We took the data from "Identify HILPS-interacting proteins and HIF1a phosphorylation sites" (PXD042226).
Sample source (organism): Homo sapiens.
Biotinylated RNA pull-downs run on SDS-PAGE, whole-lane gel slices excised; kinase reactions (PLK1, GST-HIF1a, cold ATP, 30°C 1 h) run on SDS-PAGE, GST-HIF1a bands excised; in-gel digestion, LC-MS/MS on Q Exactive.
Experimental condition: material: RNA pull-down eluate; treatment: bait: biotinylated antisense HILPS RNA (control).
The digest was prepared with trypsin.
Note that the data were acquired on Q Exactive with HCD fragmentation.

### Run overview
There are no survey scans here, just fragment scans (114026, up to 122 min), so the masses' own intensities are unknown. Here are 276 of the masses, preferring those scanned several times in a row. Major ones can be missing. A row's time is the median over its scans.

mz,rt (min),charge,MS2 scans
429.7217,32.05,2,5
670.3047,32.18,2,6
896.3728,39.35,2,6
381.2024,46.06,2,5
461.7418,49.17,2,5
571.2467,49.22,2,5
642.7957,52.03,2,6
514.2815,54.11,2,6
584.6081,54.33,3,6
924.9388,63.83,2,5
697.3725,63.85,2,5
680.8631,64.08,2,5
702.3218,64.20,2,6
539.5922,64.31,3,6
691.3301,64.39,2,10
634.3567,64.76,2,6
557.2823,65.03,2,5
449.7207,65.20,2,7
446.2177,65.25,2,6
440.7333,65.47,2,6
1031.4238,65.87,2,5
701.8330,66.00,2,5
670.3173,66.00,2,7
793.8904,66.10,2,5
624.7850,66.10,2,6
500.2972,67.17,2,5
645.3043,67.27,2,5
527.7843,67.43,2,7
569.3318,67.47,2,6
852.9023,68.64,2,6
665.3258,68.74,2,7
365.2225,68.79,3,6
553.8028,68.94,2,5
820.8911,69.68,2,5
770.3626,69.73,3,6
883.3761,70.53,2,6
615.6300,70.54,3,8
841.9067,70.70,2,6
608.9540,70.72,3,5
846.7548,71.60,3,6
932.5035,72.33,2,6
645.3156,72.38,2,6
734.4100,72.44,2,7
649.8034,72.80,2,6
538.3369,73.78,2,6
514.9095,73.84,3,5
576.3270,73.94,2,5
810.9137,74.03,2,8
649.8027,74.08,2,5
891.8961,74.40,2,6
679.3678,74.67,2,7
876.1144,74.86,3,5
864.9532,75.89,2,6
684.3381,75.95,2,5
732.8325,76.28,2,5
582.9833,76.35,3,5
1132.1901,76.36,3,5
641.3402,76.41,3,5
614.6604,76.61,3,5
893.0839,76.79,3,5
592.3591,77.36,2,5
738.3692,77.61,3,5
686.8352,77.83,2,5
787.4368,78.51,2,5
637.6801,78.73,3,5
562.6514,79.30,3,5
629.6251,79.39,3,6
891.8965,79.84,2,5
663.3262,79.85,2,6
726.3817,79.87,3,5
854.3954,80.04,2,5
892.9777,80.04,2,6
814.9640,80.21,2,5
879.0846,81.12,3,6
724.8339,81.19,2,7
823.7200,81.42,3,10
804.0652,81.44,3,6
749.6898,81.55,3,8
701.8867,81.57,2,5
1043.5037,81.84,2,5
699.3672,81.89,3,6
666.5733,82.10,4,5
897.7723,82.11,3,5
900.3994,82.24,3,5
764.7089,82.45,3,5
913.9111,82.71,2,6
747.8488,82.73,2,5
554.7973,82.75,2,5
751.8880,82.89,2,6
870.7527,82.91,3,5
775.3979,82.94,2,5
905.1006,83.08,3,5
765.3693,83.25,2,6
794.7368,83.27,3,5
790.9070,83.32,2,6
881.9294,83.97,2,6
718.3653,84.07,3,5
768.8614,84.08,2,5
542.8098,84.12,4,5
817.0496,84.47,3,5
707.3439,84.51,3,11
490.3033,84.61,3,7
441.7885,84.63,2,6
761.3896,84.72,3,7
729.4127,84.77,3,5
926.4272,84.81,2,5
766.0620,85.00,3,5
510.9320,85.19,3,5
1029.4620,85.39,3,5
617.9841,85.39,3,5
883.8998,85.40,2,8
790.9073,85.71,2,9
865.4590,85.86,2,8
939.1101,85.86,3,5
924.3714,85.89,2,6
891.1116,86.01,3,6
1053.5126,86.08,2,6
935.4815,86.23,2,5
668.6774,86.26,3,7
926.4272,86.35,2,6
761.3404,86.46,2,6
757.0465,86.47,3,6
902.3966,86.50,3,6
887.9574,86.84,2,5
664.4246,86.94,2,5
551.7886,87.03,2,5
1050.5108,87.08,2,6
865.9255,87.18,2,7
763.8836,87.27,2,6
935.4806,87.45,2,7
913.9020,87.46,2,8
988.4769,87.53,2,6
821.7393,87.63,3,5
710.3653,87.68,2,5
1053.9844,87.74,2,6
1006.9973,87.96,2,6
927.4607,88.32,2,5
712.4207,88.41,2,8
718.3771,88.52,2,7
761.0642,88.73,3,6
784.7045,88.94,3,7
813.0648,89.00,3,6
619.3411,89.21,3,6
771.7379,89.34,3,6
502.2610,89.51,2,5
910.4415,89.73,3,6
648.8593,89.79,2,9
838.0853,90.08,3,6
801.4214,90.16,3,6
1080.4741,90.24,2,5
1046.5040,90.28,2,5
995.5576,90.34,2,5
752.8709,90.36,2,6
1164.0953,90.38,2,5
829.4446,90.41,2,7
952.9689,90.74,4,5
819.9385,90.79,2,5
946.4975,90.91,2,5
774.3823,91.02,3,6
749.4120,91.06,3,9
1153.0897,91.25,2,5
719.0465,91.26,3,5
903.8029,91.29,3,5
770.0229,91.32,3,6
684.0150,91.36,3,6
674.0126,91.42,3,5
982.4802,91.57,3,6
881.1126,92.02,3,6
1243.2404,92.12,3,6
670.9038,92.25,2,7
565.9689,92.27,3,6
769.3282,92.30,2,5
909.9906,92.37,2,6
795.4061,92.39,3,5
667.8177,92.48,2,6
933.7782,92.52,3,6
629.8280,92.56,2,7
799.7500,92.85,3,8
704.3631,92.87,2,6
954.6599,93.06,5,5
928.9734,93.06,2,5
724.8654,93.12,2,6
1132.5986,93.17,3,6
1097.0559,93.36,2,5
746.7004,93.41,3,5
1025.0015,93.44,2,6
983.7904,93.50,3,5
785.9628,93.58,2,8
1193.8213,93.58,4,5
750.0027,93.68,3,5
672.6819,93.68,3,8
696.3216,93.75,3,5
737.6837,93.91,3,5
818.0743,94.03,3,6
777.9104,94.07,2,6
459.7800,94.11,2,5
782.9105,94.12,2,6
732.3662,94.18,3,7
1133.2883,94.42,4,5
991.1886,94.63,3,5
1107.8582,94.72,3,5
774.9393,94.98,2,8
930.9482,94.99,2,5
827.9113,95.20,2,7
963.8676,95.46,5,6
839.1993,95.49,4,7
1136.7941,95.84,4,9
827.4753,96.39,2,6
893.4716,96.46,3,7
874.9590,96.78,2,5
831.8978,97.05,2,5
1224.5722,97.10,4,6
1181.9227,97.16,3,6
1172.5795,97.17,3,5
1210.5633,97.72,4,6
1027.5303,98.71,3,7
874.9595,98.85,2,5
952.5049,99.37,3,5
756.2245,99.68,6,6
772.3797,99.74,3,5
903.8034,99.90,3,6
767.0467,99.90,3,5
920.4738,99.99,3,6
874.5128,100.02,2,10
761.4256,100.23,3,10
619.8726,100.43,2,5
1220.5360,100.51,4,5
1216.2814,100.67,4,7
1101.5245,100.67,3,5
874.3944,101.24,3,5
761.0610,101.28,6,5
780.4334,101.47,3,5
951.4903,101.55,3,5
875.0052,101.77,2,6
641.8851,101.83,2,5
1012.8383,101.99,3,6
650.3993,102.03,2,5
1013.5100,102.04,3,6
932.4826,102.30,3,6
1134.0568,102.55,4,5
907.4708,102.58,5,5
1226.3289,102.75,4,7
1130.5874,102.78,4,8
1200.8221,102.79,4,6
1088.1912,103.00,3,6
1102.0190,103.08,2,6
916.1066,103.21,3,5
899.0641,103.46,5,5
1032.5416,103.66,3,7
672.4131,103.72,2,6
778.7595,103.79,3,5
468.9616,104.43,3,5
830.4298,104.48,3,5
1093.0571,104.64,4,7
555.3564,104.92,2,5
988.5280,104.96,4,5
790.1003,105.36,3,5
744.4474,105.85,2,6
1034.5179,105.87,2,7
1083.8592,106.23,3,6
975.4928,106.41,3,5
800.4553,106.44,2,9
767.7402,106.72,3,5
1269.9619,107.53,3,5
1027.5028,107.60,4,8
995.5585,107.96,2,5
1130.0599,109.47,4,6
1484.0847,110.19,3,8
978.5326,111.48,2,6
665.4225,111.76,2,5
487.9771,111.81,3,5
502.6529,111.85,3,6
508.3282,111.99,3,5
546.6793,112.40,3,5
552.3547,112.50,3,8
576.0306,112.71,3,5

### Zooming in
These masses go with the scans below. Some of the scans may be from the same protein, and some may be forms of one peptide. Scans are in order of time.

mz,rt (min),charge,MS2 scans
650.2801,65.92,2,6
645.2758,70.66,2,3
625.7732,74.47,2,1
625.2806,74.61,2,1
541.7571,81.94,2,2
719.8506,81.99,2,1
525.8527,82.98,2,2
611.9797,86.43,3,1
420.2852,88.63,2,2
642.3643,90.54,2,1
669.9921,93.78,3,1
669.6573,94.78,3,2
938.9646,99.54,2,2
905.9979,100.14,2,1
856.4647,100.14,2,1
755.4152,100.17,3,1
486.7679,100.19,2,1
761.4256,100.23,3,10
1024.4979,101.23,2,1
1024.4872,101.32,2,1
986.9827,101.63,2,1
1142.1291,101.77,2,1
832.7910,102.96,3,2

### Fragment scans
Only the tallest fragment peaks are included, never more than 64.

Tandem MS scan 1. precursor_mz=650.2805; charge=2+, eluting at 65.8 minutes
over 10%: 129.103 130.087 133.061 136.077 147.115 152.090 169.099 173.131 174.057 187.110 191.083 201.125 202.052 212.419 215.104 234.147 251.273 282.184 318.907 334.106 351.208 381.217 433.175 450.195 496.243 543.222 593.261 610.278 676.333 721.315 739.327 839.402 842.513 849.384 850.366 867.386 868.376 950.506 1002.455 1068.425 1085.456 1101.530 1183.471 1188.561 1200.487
Peptide candidates: {"VDW(+31.99)QENDFSK": "strong"}
Peak assignments: 1200.487 (y9), 739.327 (y6), 850.366 (y7-NH3), 867.386 (y7), 610.278 (y5), 234.147 (y2), 187.110 (a2), 215.104 (b2), 129.103 (y1-H2O), 381.217 (y3), 1085.456 (y8), 1068.425 (y8-NH3), 147.115 (y1), 496.243 (y4), 849.384 (y7-H2O), 721.315 (y6-H2O), 1183.471 (y9-NH3), 130.087 (y1-NH3), 593.261 (y5-NH3), 433.175 (b3), 334.106 (internal DW(+31.99)), 543.222 (y8(2+))

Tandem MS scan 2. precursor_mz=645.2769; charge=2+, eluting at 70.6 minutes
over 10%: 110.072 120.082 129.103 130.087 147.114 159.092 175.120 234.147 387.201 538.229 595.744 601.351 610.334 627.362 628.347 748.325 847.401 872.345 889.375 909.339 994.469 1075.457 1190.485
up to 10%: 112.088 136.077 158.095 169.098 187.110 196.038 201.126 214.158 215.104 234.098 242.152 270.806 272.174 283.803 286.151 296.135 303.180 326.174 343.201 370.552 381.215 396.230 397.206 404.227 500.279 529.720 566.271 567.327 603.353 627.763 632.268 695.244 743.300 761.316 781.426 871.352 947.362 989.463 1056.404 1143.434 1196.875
Compared with scan 1, the neutral mass is about 10.01 Da lighter. Recurring here: that scan's b2, y1, y2 and y3. Moved by the same mass, divided by the ion's charge: scan 1's y8 to 1075.457, y8(2+) to 538.229, y9 to 1190.485.
Peptide candidates: {"VDWQENDFSK with a sodium ion in place of a proton (+21.982 Da); the site is not settled": "strong"}
Peak assignments: 909.339 (b7), 1190.485 (y9), 159.092 (imm. W), 147.114 (y1), 538.229 (y8(2+)), 889.375 (y7), 129.103 (y1-H2O), 595.744 (y9(2+)), 1075.457 (y8), 234.147 (y2), 130.087 (y1-NH3), 872.345 (y7-NH3), 120.082 (imm. F), 381.215 (y3), 761.316 (y6), 1056.404 (b8), 1143.434 (b9), 871.352 (y7-H2O), 215.104 (b2), 632.268 (y5), 743.300 (y6-H2O), 187.110 (a2), 529.720 (y8-NH3(2+))

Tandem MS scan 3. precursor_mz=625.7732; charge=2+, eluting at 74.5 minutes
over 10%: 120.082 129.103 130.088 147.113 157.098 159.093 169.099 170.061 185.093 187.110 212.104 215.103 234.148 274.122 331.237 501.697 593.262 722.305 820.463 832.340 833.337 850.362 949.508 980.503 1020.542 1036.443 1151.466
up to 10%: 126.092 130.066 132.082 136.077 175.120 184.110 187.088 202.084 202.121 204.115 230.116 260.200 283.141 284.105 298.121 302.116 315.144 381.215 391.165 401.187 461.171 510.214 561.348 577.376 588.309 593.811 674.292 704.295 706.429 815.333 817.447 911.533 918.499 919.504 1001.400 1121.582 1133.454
Relative to scan 2, this peptide measures about 39.01 Da lighter. Shared peaks include scan 2's b2, y1, y2 and y3. Shifted by that mass: scan 2's y5 to 593.262, y6 to 722.305, y7 to 850.362, y8 to 1036.443, y9 to 1151.466.
Peptide candidates: {"VDWQEN(-17.03)DFSK": "moderate"}
Peak assignments: 159.093 (imm. W), 833.337 (y7-NH3), 722.305 (y6), 850.362 (y7), 1151.466 (y9), 1036.443 (y8), 187.110 (a2), 147.113 (y1), 129.103 (y1-H2O), 215.103 (b2), 593.262 (y5), 832.340 (y7-H2O), 234.148 (y2), 120.082 (imm. F), 274.122 (internal DW-CO), 130.088 (y1-NH3), 704.295 (y6-H2O), 510.214 (y8-NH3(2+)), 381.215 (y3), 302.116 (internal DW), 1133.454 (y9-H2O), 401.187 (b3)

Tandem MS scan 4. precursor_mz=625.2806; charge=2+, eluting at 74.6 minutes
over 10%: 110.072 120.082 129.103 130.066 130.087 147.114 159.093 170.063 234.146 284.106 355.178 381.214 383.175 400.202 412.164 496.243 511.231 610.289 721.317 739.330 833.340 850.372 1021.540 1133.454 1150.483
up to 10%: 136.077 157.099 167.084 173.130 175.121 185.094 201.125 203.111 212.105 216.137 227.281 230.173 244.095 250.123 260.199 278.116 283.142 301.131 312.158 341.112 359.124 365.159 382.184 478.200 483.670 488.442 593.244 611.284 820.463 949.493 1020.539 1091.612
Against scan 2, this peptide measures about 39.99 Da lighter. The peaks in common include scan 2's y1, y2 and y3. Shifted by that mass: scan 2's y9 to 1150.483.
Peptide candidates: {"VD(-18.01)WQENDFSK": "strong"}
Peak assignments: 739.330 (y6), 1150.483 (y9), 234.146 (y2), 383.175 (b3), 610.289 (y5), 1133.454 (y9-NH3), 721.317 (y6-H2O), 850.372 (y7-NH3), 129.103 (y1-H2O), 147.114 (y1), 159.093 (imm. W), 381.214 (y3), 120.082 (imm. F), 496.243 (y4), 412.164 (internal D(-18.01)WQ), 355.178 (a3), 511.231 (b4), 130.087 (y1-NH3), 284.106 (internal D(-18.01)W), 216.137 (y2-H2O), 359.124 (internal END), 341.112 (internal END-H2O), 365.159 (b3-H2O), 244.095 (internal EN)

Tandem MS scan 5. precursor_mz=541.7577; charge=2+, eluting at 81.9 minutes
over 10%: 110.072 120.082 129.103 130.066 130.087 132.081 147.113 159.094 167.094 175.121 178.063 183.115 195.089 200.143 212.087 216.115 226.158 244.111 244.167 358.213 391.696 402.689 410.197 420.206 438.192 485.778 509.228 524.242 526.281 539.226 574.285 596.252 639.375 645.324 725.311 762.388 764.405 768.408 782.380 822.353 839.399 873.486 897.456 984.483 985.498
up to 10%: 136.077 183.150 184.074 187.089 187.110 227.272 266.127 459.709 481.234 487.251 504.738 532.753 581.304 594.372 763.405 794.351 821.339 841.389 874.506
Peptide candidates: {"GWGHASENPK": "very strong"}
Peak assignments: 645.324 (y6), 839.399 (y8), 244.167 (y2), 110.072 (imm. H), 391.696 (y7(2+)), 420.206 (y8(2+)), 216.115 (a2), 574.285 (y5), 195.089 (internal GH), 129.103 (y1-H2O), 244.111 (b2), 596.252 (b6), 147.113 (y1), 167.094 (internal GH-CO), 358.213 (y3), 782.380 (y7), 509.228 (b5), 226.158 (y2-H2O), 159.094 (imm. W), 410.197 (a4), 438.192 (b4), 725.311 (b7), 130.087 (y1-NH3), 481.234 (a5), 266.127 (internal GHA), 487.251 (y4), 821.339 (b8-H2O), 532.753 (p-H2O(2+)), 504.738 (y9-NH3(2+))

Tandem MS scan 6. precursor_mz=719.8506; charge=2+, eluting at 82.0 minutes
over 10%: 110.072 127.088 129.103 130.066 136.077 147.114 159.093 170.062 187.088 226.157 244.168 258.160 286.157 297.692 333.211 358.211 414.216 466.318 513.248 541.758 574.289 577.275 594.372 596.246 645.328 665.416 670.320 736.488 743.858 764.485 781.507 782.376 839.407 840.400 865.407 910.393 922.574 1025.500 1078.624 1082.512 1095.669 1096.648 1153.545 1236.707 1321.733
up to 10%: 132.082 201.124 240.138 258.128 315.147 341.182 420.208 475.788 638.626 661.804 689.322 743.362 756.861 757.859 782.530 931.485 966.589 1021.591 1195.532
Compared with scan 5, the neutral mass is about 356.19 Da heavier. Shared peaks include scan 5's y1, y2, y3, y5, y6, y7, y8 and y8(2+). Shifted by that mass: that scan's b5 to 865.407 (b8 here).
Peptide candidates: {"VWAGWGHASENPK": "very strong"}
Peak assignments: 1153.545 (y11), 159.093 (imm. W), 839.407 (y8), 244.168 (y2), 1082.512 (y10), 286.157 (b2), 577.275 (y11(2+)), 258.160 (a2), 645.328 (y6), 110.072 (imm. H), 670.320 (y12(2+)), 129.103 (y1-H2O), 147.114 (y1), 574.289 (y5), 541.758 (y10(2+)), 513.248 (y9(2+)), 782.376 (y7), 1025.500 (y9), 358.211 (y3), 414.216 (b4), 226.157 (y2-H2O), 865.407 (b8), 258.128 (internal WA), 661.804 (y12-NH3(2+)), 341.182 (y3-NH3), 1195.532 (b11), 420.208 (y8(2+)), 315.147 (internal WAG)

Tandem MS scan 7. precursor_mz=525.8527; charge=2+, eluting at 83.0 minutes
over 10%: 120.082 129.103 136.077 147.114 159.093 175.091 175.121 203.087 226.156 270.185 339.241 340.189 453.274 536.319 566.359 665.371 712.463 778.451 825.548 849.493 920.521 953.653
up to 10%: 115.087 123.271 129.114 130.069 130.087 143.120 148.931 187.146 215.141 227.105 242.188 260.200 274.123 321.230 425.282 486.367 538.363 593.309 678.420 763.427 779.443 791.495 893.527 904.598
Peptide candidates: {"PKLPELLLK": "very strong"}
Peak assignments: 712.463 (y6), 129.103 (y1-H2O), 825.548 (y7), 226.156 (b2), 339.241 (b3), 453.274 (internal LPEL), 953.653 (y8), 340.189 (internal LPE), 566.359 (internal PELLL), 147.114 (y1), 260.200 (y2), 486.367 (y4), 227.105 (internal PE), 791.495 (b7), 130.087 (y1-NH3), 678.420 (b6), 321.230 (b3-H2O), 242.188 (y2-H2O), 904.598 (b8)

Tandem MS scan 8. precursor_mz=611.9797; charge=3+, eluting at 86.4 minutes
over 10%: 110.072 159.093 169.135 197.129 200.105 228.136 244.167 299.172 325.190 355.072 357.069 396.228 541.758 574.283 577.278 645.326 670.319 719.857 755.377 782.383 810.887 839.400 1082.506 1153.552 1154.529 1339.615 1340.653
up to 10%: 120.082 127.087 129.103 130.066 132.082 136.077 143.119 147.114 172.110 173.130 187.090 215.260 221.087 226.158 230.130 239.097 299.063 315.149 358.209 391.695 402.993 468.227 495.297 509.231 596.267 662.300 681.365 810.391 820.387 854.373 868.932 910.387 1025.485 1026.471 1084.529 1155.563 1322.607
Against scan 6, the neutral mass is about 395.23 Da heavier. Recurring here: that scan's y7, y8, y9, y10, y10(2+), y11, y11(2+) and y12(2+).
Peptide candidates: {"PVQAVWAGWGHASENPK": "very strong"}
Peak assignments: 169.135 (a2), 159.093 (imm. W), 1082.506 (y10), 839.400 (y8), 197.129 (b2), 325.190 (b3), 1153.552 (y11), 244.167 (y2), 299.172 (internal VQA), 645.326 (y6), 574.283 (y5), 1339.615 (y12), 577.278 (y11(2+)), 670.319 (y12(2+)), 810.887 (y15-NH3(2+)), 396.228 (b4), 782.383 (y7), 755.377 (y14(2+)), 541.758 (y10(2+)), 719.857 (y13(2+)), 110.072 (imm. H), 228.136 (internal VQ), 200.105 (internal QA), 129.103 (y1-H2O), 1025.485 (y9), 147.114 (y1), 810.391 (y15-H2O(2+)), 391.695 (y7(2+)), 172.110 (internal QA-CO), 1322.607 (y12-NH3), 358.209 (y3), 868.932 (y16(2+)), 315.149 (internal WAG), 226.158 (y2-H2O), 495.297 (b5)

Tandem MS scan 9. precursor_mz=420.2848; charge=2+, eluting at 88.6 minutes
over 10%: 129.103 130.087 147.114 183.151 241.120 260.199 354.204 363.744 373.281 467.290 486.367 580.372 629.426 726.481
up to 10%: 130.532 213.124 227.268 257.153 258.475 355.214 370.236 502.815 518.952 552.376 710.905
Relative to scan 7, this peptide measures about 211.14 Da lighter. The peaks in common include that scan's y1, y2 and y4. Shifted by that mass: that scan's b6 to 467.290 (b4 here), b7 to 580.372 (b5 here).
Peptide candidates: {"LPE(+14.02)LLLK": "strong"}
Peak assignments: 363.744 (y6(2+)), 726.481 (y6), 629.426 (y5), 467.290 (b4), 354.204 (b3), 147.114 (y1), 486.367 (y4), 130.087 (y1-NH3), 129.103 (y1-H2O), 241.120 (internal PE(+14.02)), 580.372 (b5), 260.199 (y2), 373.281 (y3), 183.151 (a2), 213.124 (internal PE(+14.02)-CO), 257.153 (internal E(+14.02)L), 370.236 (internal E(+14.02)LL), 552.376 (a5)

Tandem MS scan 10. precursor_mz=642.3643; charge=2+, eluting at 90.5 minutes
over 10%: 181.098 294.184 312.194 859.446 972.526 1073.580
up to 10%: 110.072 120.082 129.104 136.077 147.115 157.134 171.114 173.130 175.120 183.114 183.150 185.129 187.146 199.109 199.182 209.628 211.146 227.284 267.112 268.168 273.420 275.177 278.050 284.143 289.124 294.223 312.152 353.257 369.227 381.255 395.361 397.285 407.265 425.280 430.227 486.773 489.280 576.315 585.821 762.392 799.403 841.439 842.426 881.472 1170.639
Peptide candidates: {"IPTLPWSGSGLR": "very strong"}
Peak assignments: 859.446 (y8), 1073.580 (y10), 312.194 (b3), 294.184 (b3-H2O), 181.098 (internal PT-H2O), 972.526 (y9), 199.109 (internal PT), 1170.639 (y11), 430.227 (y8(2+)), 576.315 (y6), 762.392 (y7), 183.150 (a2), 211.146 (b2), 585.821 (y11(2+)), 397.285 (a4), 425.280 (b4), 175.120 (y1), 842.426 (y8-NH3), 171.114 (internal GL), 486.773 (y9(2+)), 489.280 (y5), 407.265 (b4-H2O), 284.143 (internal PW), 841.439 (y8-H2O)

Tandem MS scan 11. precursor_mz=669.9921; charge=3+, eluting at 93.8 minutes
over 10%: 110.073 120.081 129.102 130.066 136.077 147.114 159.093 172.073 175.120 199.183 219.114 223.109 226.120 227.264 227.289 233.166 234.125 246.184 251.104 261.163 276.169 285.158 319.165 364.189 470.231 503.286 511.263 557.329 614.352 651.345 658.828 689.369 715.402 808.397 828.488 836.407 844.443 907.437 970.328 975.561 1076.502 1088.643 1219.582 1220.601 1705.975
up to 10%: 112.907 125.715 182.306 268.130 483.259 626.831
Peptide candidates: {"NGIAFMGPPSQAM(+15.99)WALGDK at M+1": "very strong"}
Peak assignments: 120.081 (imm. F), 172.073 (b2), 285.158 (b3), 658.828 (y12(2+)), 147.114 (y1), 319.165 (y3), 129.102 (y1-H2O), 907.437 (y8), 503.286 (y5), 1219.582 (y11), 159.093 (imm. W), 689.369 (y6), 836.407 (y7), 268.130 (b3-NH3)

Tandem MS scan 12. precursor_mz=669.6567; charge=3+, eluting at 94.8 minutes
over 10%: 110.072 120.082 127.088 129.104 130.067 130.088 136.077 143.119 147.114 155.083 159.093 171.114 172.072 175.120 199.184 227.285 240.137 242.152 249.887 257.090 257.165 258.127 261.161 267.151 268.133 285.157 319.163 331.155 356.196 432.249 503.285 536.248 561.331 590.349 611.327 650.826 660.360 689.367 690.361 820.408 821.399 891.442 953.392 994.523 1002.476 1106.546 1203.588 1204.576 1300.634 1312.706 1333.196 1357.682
Peptide candidates: {"NGIAFM(+15.99)GPPSQAMWALGDK": "very strong"}
Peak assignments: 285.157 (b3), 172.072 (b2), 689.367 (y6), 120.082 (imm. F), 891.442 (y8), 503.285 (y5), 650.826 (y12(2+)), 1203.588 (y11), 159.093 (imm. W), 319.163 (y3), 432.249 (y4), 820.408 (y7), 129.104 (y1-H2O), 356.196 (b4), 1106.546 (y10), 127.088 (internal GP-CO), 147.114 (y1), 1300.634 (y12), 130.088 (y1-NH3), 143.119 (internal GI-CO), 155.083 (internal GP), 257.165 (a3), 1002.476 (y9-NH3), 242.152 (internal GIA), 258.127 (internal WA), 268.133 (b3-NH3), 171.114 (internal GI)

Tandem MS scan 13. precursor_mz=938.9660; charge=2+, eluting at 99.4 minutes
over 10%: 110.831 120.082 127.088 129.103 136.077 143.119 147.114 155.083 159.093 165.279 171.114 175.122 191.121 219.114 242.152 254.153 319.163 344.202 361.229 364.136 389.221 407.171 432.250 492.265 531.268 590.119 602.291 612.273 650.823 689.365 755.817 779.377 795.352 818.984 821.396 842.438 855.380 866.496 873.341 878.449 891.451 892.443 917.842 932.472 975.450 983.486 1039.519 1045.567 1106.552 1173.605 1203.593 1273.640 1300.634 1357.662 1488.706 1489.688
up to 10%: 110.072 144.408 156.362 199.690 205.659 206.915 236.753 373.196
Relative to scan 12, the neutral mass is about 130.03 Da lighter. The peaks in common include that scan's y3, y4, y6, y8, y10, y11, y12 and y12(2+).
Peptide candidates: {"GIAFMGPPSQAMWALGDK": "very strong"}
Peak assignments: 650.823 (y12(2+)), 1357.662 (y13), 1300.634 (y12), 242.152 (b3), 1203.593 (y11), 120.082 (imm. F), 171.114 (b2), 1488.706 (y14), 143.119 (a2), 891.451 (y8), 147.114 (y1), 319.163 (y3), 432.250 (y4), 689.365 (y6), 129.103 (y1-H2O), 361.229 (a4), 127.088 (internal GP-CO), 191.121 (internal AF-CO), 1039.519 (b11-H2O), 155.083 (internal GP), 1106.552 (y10), 389.221 (b4), 602.291 (y11(2+)), 219.114 (internal AF), 159.093 (imm. W)

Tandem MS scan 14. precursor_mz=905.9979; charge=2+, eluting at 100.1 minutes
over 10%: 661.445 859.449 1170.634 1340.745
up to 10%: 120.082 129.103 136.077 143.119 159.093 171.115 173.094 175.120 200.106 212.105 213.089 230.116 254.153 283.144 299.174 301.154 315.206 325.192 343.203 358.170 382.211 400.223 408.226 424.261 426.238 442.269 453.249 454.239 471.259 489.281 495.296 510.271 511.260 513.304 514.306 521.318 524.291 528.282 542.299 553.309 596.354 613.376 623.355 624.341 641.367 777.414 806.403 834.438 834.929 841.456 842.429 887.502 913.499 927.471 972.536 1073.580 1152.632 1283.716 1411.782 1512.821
Against scan 10, the neutral mass is about 527.27 Da heavier. Shared peaks include scan 10's y1, y5, y8, y9, y10 and y11.
Peptide candidates: {"VAQTAGIPTLPWSGSGLR": "very strong"}
Peak assignments: 1170.634 (y11), 859.449 (y8), 1340.745 (y13), 1411.782 (y14), 528.282 (b6), 175.120 (y1), 299.174 (b3), 1152.632 (y11-H2O), 1512.821 (y15), 510.271 (b6-H2O), 230.116 (internal QT), 641.367 (b7), 623.355 (b7-H2O), 1073.580 (y10), 471.259 (b5), 343.203 (internal TAGI), 453.249 (b5-H2O), 301.154 (internal AQT), 511.260 (b6-NH3), 1283.716 (y12), 624.341 (b7-NH3), 171.115 (b2), 613.376 (a7), 454.239 (b5-NH3), 972.536 (y9), 400.223 (b4), 212.105 (internal QT-H2O), 842.429 (y8-NH3), 283.144 (internal AQT-H2O), 200.106 (internal AQ), 382.211 (b4-H2O), 143.119 (a2), 489.281 (y5), 159.093 (imm. W), 173.094 (internal TA)

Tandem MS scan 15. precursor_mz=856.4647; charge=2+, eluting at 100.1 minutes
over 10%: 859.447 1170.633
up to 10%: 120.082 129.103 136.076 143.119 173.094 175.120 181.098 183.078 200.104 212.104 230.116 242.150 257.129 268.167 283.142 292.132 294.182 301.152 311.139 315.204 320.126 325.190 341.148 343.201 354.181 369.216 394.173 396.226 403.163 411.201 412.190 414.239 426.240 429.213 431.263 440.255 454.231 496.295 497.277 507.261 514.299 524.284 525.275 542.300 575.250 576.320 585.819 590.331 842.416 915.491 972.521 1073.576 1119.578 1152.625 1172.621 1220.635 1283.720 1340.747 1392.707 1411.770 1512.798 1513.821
Compared with scan 14, this peptide measures about 99.07 Da lighter. Shared peaks include scan 14's y1, y8, y9, y10, y11, y12, y13 and y14. Shifted by that mass: scan 14's b3 to 200.104 (b2 here), b4 to 301.152 (b3 here), b6 to 429.213 (b5 here), b7 to 542.300 (b6 here).
Peptide candidates: {"AQTAGIPTLPWSGSGLR": "very strong"}
Peak assignments: 1170.633 (y11), 859.447 (y8), 972.521 (y9), 1340.747 (y13), 200.104 (b2), 524.284 (b6-H2O), 301.152 (b3), 230.116 (internal QT), 514.299 (a6), 429.213 (b5), 1152.625 (y11-H2O), 542.300 (b6), 411.201 (b5-H2O), 1411.770 (y14), 1119.578 (b11-NH3), 283.142 (b3-H2O), 1073.576 (y10), 268.167 (internal GIP), 525.275 (b6-NH3), 354.181 (b4-H2O), 343.201 (internal TAGI), 369.216 (internal GIPT), 175.120 (y1), 183.078 (b2-NH3), 1283.720 (y12), 212.104 (internal QT-H2O), 173.094 (internal TA), 412.190 (b5-NH3), 585.819 (y11(2+)), 242.150 (internal AGI), 842.416 (y8-NH3), 576.320 (y6)

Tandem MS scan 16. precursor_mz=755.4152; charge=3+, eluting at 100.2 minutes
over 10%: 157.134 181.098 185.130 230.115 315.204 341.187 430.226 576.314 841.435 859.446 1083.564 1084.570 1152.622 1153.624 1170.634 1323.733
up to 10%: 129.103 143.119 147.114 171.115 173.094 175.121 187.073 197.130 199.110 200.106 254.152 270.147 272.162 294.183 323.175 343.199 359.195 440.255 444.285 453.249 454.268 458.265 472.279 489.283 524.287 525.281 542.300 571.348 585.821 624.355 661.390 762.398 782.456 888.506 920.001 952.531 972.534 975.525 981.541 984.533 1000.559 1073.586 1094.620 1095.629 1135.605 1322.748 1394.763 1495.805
Compared with scan 14, this peptide measures about 453.24 Da heavier. Recurring here: scan 14's y1, y5, y8, y9, y10 and y11. Moved by the same mass: scan 14's b6 to 981.541 (b11 here), b7 to 1094.620 (b12 here).
Peptide candidates: {"IASSIVAQT(-18.01)AGIPTLPWSGSGLR": "moderate"}
Peak assignments: 1153.624 (y11-H2O iso1), 859.446 (y8), 1152.622 (y11-H2O), 1170.634 (y11), 185.130 (b2), 430.226 (y8(2+)), 341.187 (b4-H2O), 157.134 (a2), 181.098 (internal PT-H2O), 576.314 (y6), 841.435 (y8-H2O), 585.821 (y11(2+)), 762.398 (y7), 143.119 (internal VA-CO), 454.268 (b5-H2O), 972.534 (y9), 359.195 (b4), 489.283 (y5), 472.279 (b5), 1394.763 (y14-NH3), 199.110 (internal PT), 981.541 (b11), 1095.629 (b12 iso1), 444.285 (a5), 1073.586 (y10), 272.162 (b3), 200.106 (internal AQ), 254.152 (b3-H2O), 1094.620 (b12), 571.348 (b6), 175.121 (y1), 171.115 (internal VA)

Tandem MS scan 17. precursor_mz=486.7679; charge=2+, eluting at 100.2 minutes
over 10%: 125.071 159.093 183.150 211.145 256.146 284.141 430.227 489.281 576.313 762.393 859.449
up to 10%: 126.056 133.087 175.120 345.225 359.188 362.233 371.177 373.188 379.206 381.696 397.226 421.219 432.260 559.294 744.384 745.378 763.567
Against scan 10, this peptide measures about 311.19 Da lighter. The peaks in common include scan 10's b2, y1, y5, y6, y7, y8 and y8(2+).
Peptide candidates: {"LPWSGSGLR": "very strong"}
Peak assignments: 762.393 (y7), 576.313 (y6), 430.227 (y8(2+)), 859.449 (y8), 183.150 (a2), 284.141 (internal PW), 256.146 (internal PW-CO), 489.281 (y5), 159.093 (imm. W), 211.145 (b2), 421.219 (y8-H2O(2+)), 373.188 (y7-NH3(2+)), 744.384 (y7-H2O), 432.260 (y4), 175.120 (y1), 397.226 (b3), 345.225 (y3), 381.696 (y7(2+))

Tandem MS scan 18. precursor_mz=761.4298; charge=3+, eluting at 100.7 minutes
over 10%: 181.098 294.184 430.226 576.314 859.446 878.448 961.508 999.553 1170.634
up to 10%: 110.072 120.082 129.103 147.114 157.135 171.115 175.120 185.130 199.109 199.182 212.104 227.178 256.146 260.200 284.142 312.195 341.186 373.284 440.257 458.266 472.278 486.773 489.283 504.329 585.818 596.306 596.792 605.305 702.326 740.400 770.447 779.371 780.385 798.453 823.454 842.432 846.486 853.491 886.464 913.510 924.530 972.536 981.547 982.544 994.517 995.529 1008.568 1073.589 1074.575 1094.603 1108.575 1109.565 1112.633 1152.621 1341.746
Against scan 14, this peptide measures about 471.29 Da heavier. Shared peaks include scan 14's y1, y5, y8, y9, y10 and y11. Shifted by that mass: that scan's b3 to 770.447 (b8 here), b6 to 999.553 (b11 here), b7 to 1112.633 (b12 here).
Peptide candidates: {"IASSIVAQTAGIPTLPWSGSGLR": "strong"}
Peak assignments: 859.446 (y8), 1170.634 (y11), 181.098 (internal PT-H2O), 430.226 (y8(2+)), 576.314 (y6), 999.553 (b11), 294.184 (internal IPT-H2O), 585.818 (y11(2+)), 199.109 (internal PT), 972.536 (y9), 171.115 (internal VA), 982.544 (b11-NH3), 981.547 (b11-H2O), 1152.621 (y11-H2O), 185.130 (b2), 1073.589 (y10), 486.773 (y9(2+)), 284.142 (internal PW), 1112.633 (b12), 341.186 (b4-H2O), 770.447 (b8), 853.491 (b9-H2O), 157.135 (a2), 489.283 (y5), 842.432 (y8-NH3), 175.120 (y1), 472.278 (b5), 924.530 (b10-H2O), 256.146 (internal PW-CO), 312.195 (internal IPT)

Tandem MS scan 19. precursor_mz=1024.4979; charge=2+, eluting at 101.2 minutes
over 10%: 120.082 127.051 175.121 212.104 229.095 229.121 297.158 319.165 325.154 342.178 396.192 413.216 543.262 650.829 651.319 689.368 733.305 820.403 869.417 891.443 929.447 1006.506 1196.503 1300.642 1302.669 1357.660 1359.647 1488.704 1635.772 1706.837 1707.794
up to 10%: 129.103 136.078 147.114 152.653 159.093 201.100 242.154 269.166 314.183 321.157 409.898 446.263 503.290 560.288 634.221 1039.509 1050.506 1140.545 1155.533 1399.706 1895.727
Peptide candidates: {"(+57.02)-NGIAFMGPPSQAMWALGDK": "very weak"}
Peak assignments: 229.095 (b2), 413.216 (b4), 1357.660 (y13), 1300.642 (y12), 342.178 (b3), 1488.704 (y14), 396.192 (b4-NH3), 325.154 (b3-NH3), 650.829 (y12(2+)), 1706.837 (y16), 1635.772 (y15), 1359.647 (b13), 543.262 (b5-NH3), 689.368 (y6), 891.443 (y8), 820.403 (y7), 120.082 (imm. F), 319.165 (y3), 314.183 (a3), 129.103 (y1-H2O), 201.100 (a2), 159.093 (imm. W), 503.290 (y5), 147.114 (y1), 560.288 (b5)

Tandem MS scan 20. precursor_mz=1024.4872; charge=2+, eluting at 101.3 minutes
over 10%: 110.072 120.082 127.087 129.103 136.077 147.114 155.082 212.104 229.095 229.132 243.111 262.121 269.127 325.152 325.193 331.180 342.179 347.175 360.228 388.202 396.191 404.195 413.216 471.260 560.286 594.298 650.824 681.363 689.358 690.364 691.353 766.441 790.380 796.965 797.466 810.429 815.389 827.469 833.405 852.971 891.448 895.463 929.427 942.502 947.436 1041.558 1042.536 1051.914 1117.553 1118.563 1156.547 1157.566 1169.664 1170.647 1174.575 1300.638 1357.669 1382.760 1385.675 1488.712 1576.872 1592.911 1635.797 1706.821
Peptide candidates: {"(+57.02)-NGIAFMGPPSQAMWALGDK": "very weak"}
Peak assignments: 120.082 (imm. F), 229.095 (b2), 1357.669 (y13), 1300.638 (y12), 413.216 (b4), 342.179 (b3), 129.103 (y1-H2O), 650.824 (y12(2+)), 1488.712 (y14), 396.191 (b4-NH3), 689.358 (y6), 325.152 (b3-NH3), 891.448 (y8), 560.286 (b5), 1157.566 (b11), 1706.821 (y16), 147.114 (y1), 1635.797 (y15)

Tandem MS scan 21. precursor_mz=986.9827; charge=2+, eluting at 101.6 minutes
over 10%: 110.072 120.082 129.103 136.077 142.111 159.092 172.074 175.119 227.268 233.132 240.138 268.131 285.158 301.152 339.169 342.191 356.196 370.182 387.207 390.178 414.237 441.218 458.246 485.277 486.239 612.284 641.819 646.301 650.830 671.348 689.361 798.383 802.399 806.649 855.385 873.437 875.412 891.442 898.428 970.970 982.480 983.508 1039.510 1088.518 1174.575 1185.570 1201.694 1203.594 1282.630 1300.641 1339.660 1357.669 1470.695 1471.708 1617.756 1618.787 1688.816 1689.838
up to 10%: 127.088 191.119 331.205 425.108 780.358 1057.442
Peptide candidates: unknown

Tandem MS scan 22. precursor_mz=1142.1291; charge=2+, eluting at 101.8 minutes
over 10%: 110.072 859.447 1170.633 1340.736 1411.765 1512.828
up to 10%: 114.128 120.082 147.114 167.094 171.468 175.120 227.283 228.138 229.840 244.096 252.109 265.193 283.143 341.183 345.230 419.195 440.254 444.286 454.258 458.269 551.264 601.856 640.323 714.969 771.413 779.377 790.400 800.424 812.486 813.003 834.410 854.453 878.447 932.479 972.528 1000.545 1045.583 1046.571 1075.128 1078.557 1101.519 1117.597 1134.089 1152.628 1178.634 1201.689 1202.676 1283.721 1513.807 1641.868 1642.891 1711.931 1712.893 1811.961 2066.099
Compared with scan 18, the neutral mass is about 0.98 Da heavier. Recurring here: scan 18's y1, y8, y9 and y11. Moved by the same mass: that scan's b8 to 771.413, b11 to 1000.545.
Peptide candidates: {"IASSIVAQ(+0.98)TAGIPTLPWSGSGLR": "very strong"}
Peak assignments: 1170.633 (y11), 859.447 (y8), 1340.736 (y13), 1512.828 (y15), 1411.765 (y14), 1712.893 (y17), 175.120 (y1), 1000.545 (b11), 1811.961 (y18), 1641.868 (y16), 1283.721 (y12), 1152.628 (y11-H2O), 341.183 (b4-H2O), 972.528 (y9), 345.230 (y3), 854.453 (b9-H2O), 771.413 (b8)

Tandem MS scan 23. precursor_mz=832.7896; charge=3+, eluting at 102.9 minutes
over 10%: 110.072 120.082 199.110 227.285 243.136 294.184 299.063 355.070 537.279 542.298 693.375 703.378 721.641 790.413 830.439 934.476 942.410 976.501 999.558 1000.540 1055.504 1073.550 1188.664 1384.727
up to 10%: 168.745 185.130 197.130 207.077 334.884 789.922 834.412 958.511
Relative to scan 18, the neutral mass is about 214.08 Da heavier. Recurring here: that scan's b2 and b11. Moved by the same mass, divided by the ion's charge: that scan's y5 to 703.378 (y7 here), y8(2+) to 537.279 (y10(2+) here), y11 to 1384.727 (y13 here).
Peptide candidates: {"IASSIVAQTAGIPTLPWSGSGLRVD": "strong"}
Peak assignments: 1073.550 (y10), 1384.727 (y13), 790.413 (y8), 537.279 (y10(2+)), 703.378 (y7), 999.558 (b11), 976.501 (y9), 199.110 (internal PT), 542.298 (y5-NH3), 185.130 (b2)

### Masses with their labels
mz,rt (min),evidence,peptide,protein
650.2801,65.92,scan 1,VDW(+31.99)QENDFSK,ACACA
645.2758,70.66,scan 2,VDWQENDFSK with a sodium ion in place of a proton (+21.982 Da) (unlocalised),ACACA
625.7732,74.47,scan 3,VDWQEN(-17.03)DFSK (uncertain),"ACACA, if the peptide is right"
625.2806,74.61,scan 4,VD(-18.01)WQENDFSK,ACACA
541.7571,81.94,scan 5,GWGHASENPK,ACACA (or a close relative)
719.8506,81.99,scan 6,VWAGWGHASENPK,ACACA (or a close relative)
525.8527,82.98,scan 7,PKLPELLLK,ACACA
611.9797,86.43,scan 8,PVQAVWAGWGHASENPK,ACACA (or a close relative)
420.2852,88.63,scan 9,LPE(+14.02)LLLK,ACACA (or a close relative)
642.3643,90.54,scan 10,IPTLPWSGSGLR,ACACA
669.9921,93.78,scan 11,NGIAFMGPPSQAM(+15.99)WALGDK at M+1,ACACA
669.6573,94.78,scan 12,NGIAFM(+15.99)GPPSQAMWALGDK,ACACA
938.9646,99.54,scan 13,GIAFMGPPSQAMWALGDK,ACACA
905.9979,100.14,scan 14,VAQTAGIPTLPWSGSGLR,ACACA
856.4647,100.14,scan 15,AQTAGIPTLPWSGSGLR,ACACA
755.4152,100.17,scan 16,IASSIVAQT(-18.01)AGIPTLPWSGSGLR (uncertain),"ACACA, if the peptide is right"
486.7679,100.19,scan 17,LPWSGSGLR,ACACA
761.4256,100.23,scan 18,IASSIVAQTAGIPTLPWSGSGLR,ACACA
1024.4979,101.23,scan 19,(+57.02)-NGIAFMGPPSQAMWALGDK (only a guess),"ACACA, if the peptide is right"
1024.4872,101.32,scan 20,(+57.02)-NGIAFMGPPSQAMWALGDK (only a guess),"ACACA, if the peptide is right"
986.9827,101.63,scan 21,no label,-
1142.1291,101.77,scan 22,IASSIVAQ(+0.98)TAGIPTLPWSGSGLR,ACACA
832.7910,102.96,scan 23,IASSIVAQTAGIPTLPWSGSGLRVD,ACACA

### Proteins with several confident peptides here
- Scans 1, 2, 4, 5, 6, 7, 8, 9, 10, 11, 12, 13, 14, 15, 17, 18, 22 and 23: 14 peptides of Acetyl-CoA carboxylase 1 (ACACA, Q13085). These scans cover residues 201-276 of its 2346 residues. 4 of the peptides could also come from a close relative. Scans 3, 16, 19 and 20 may belong here too.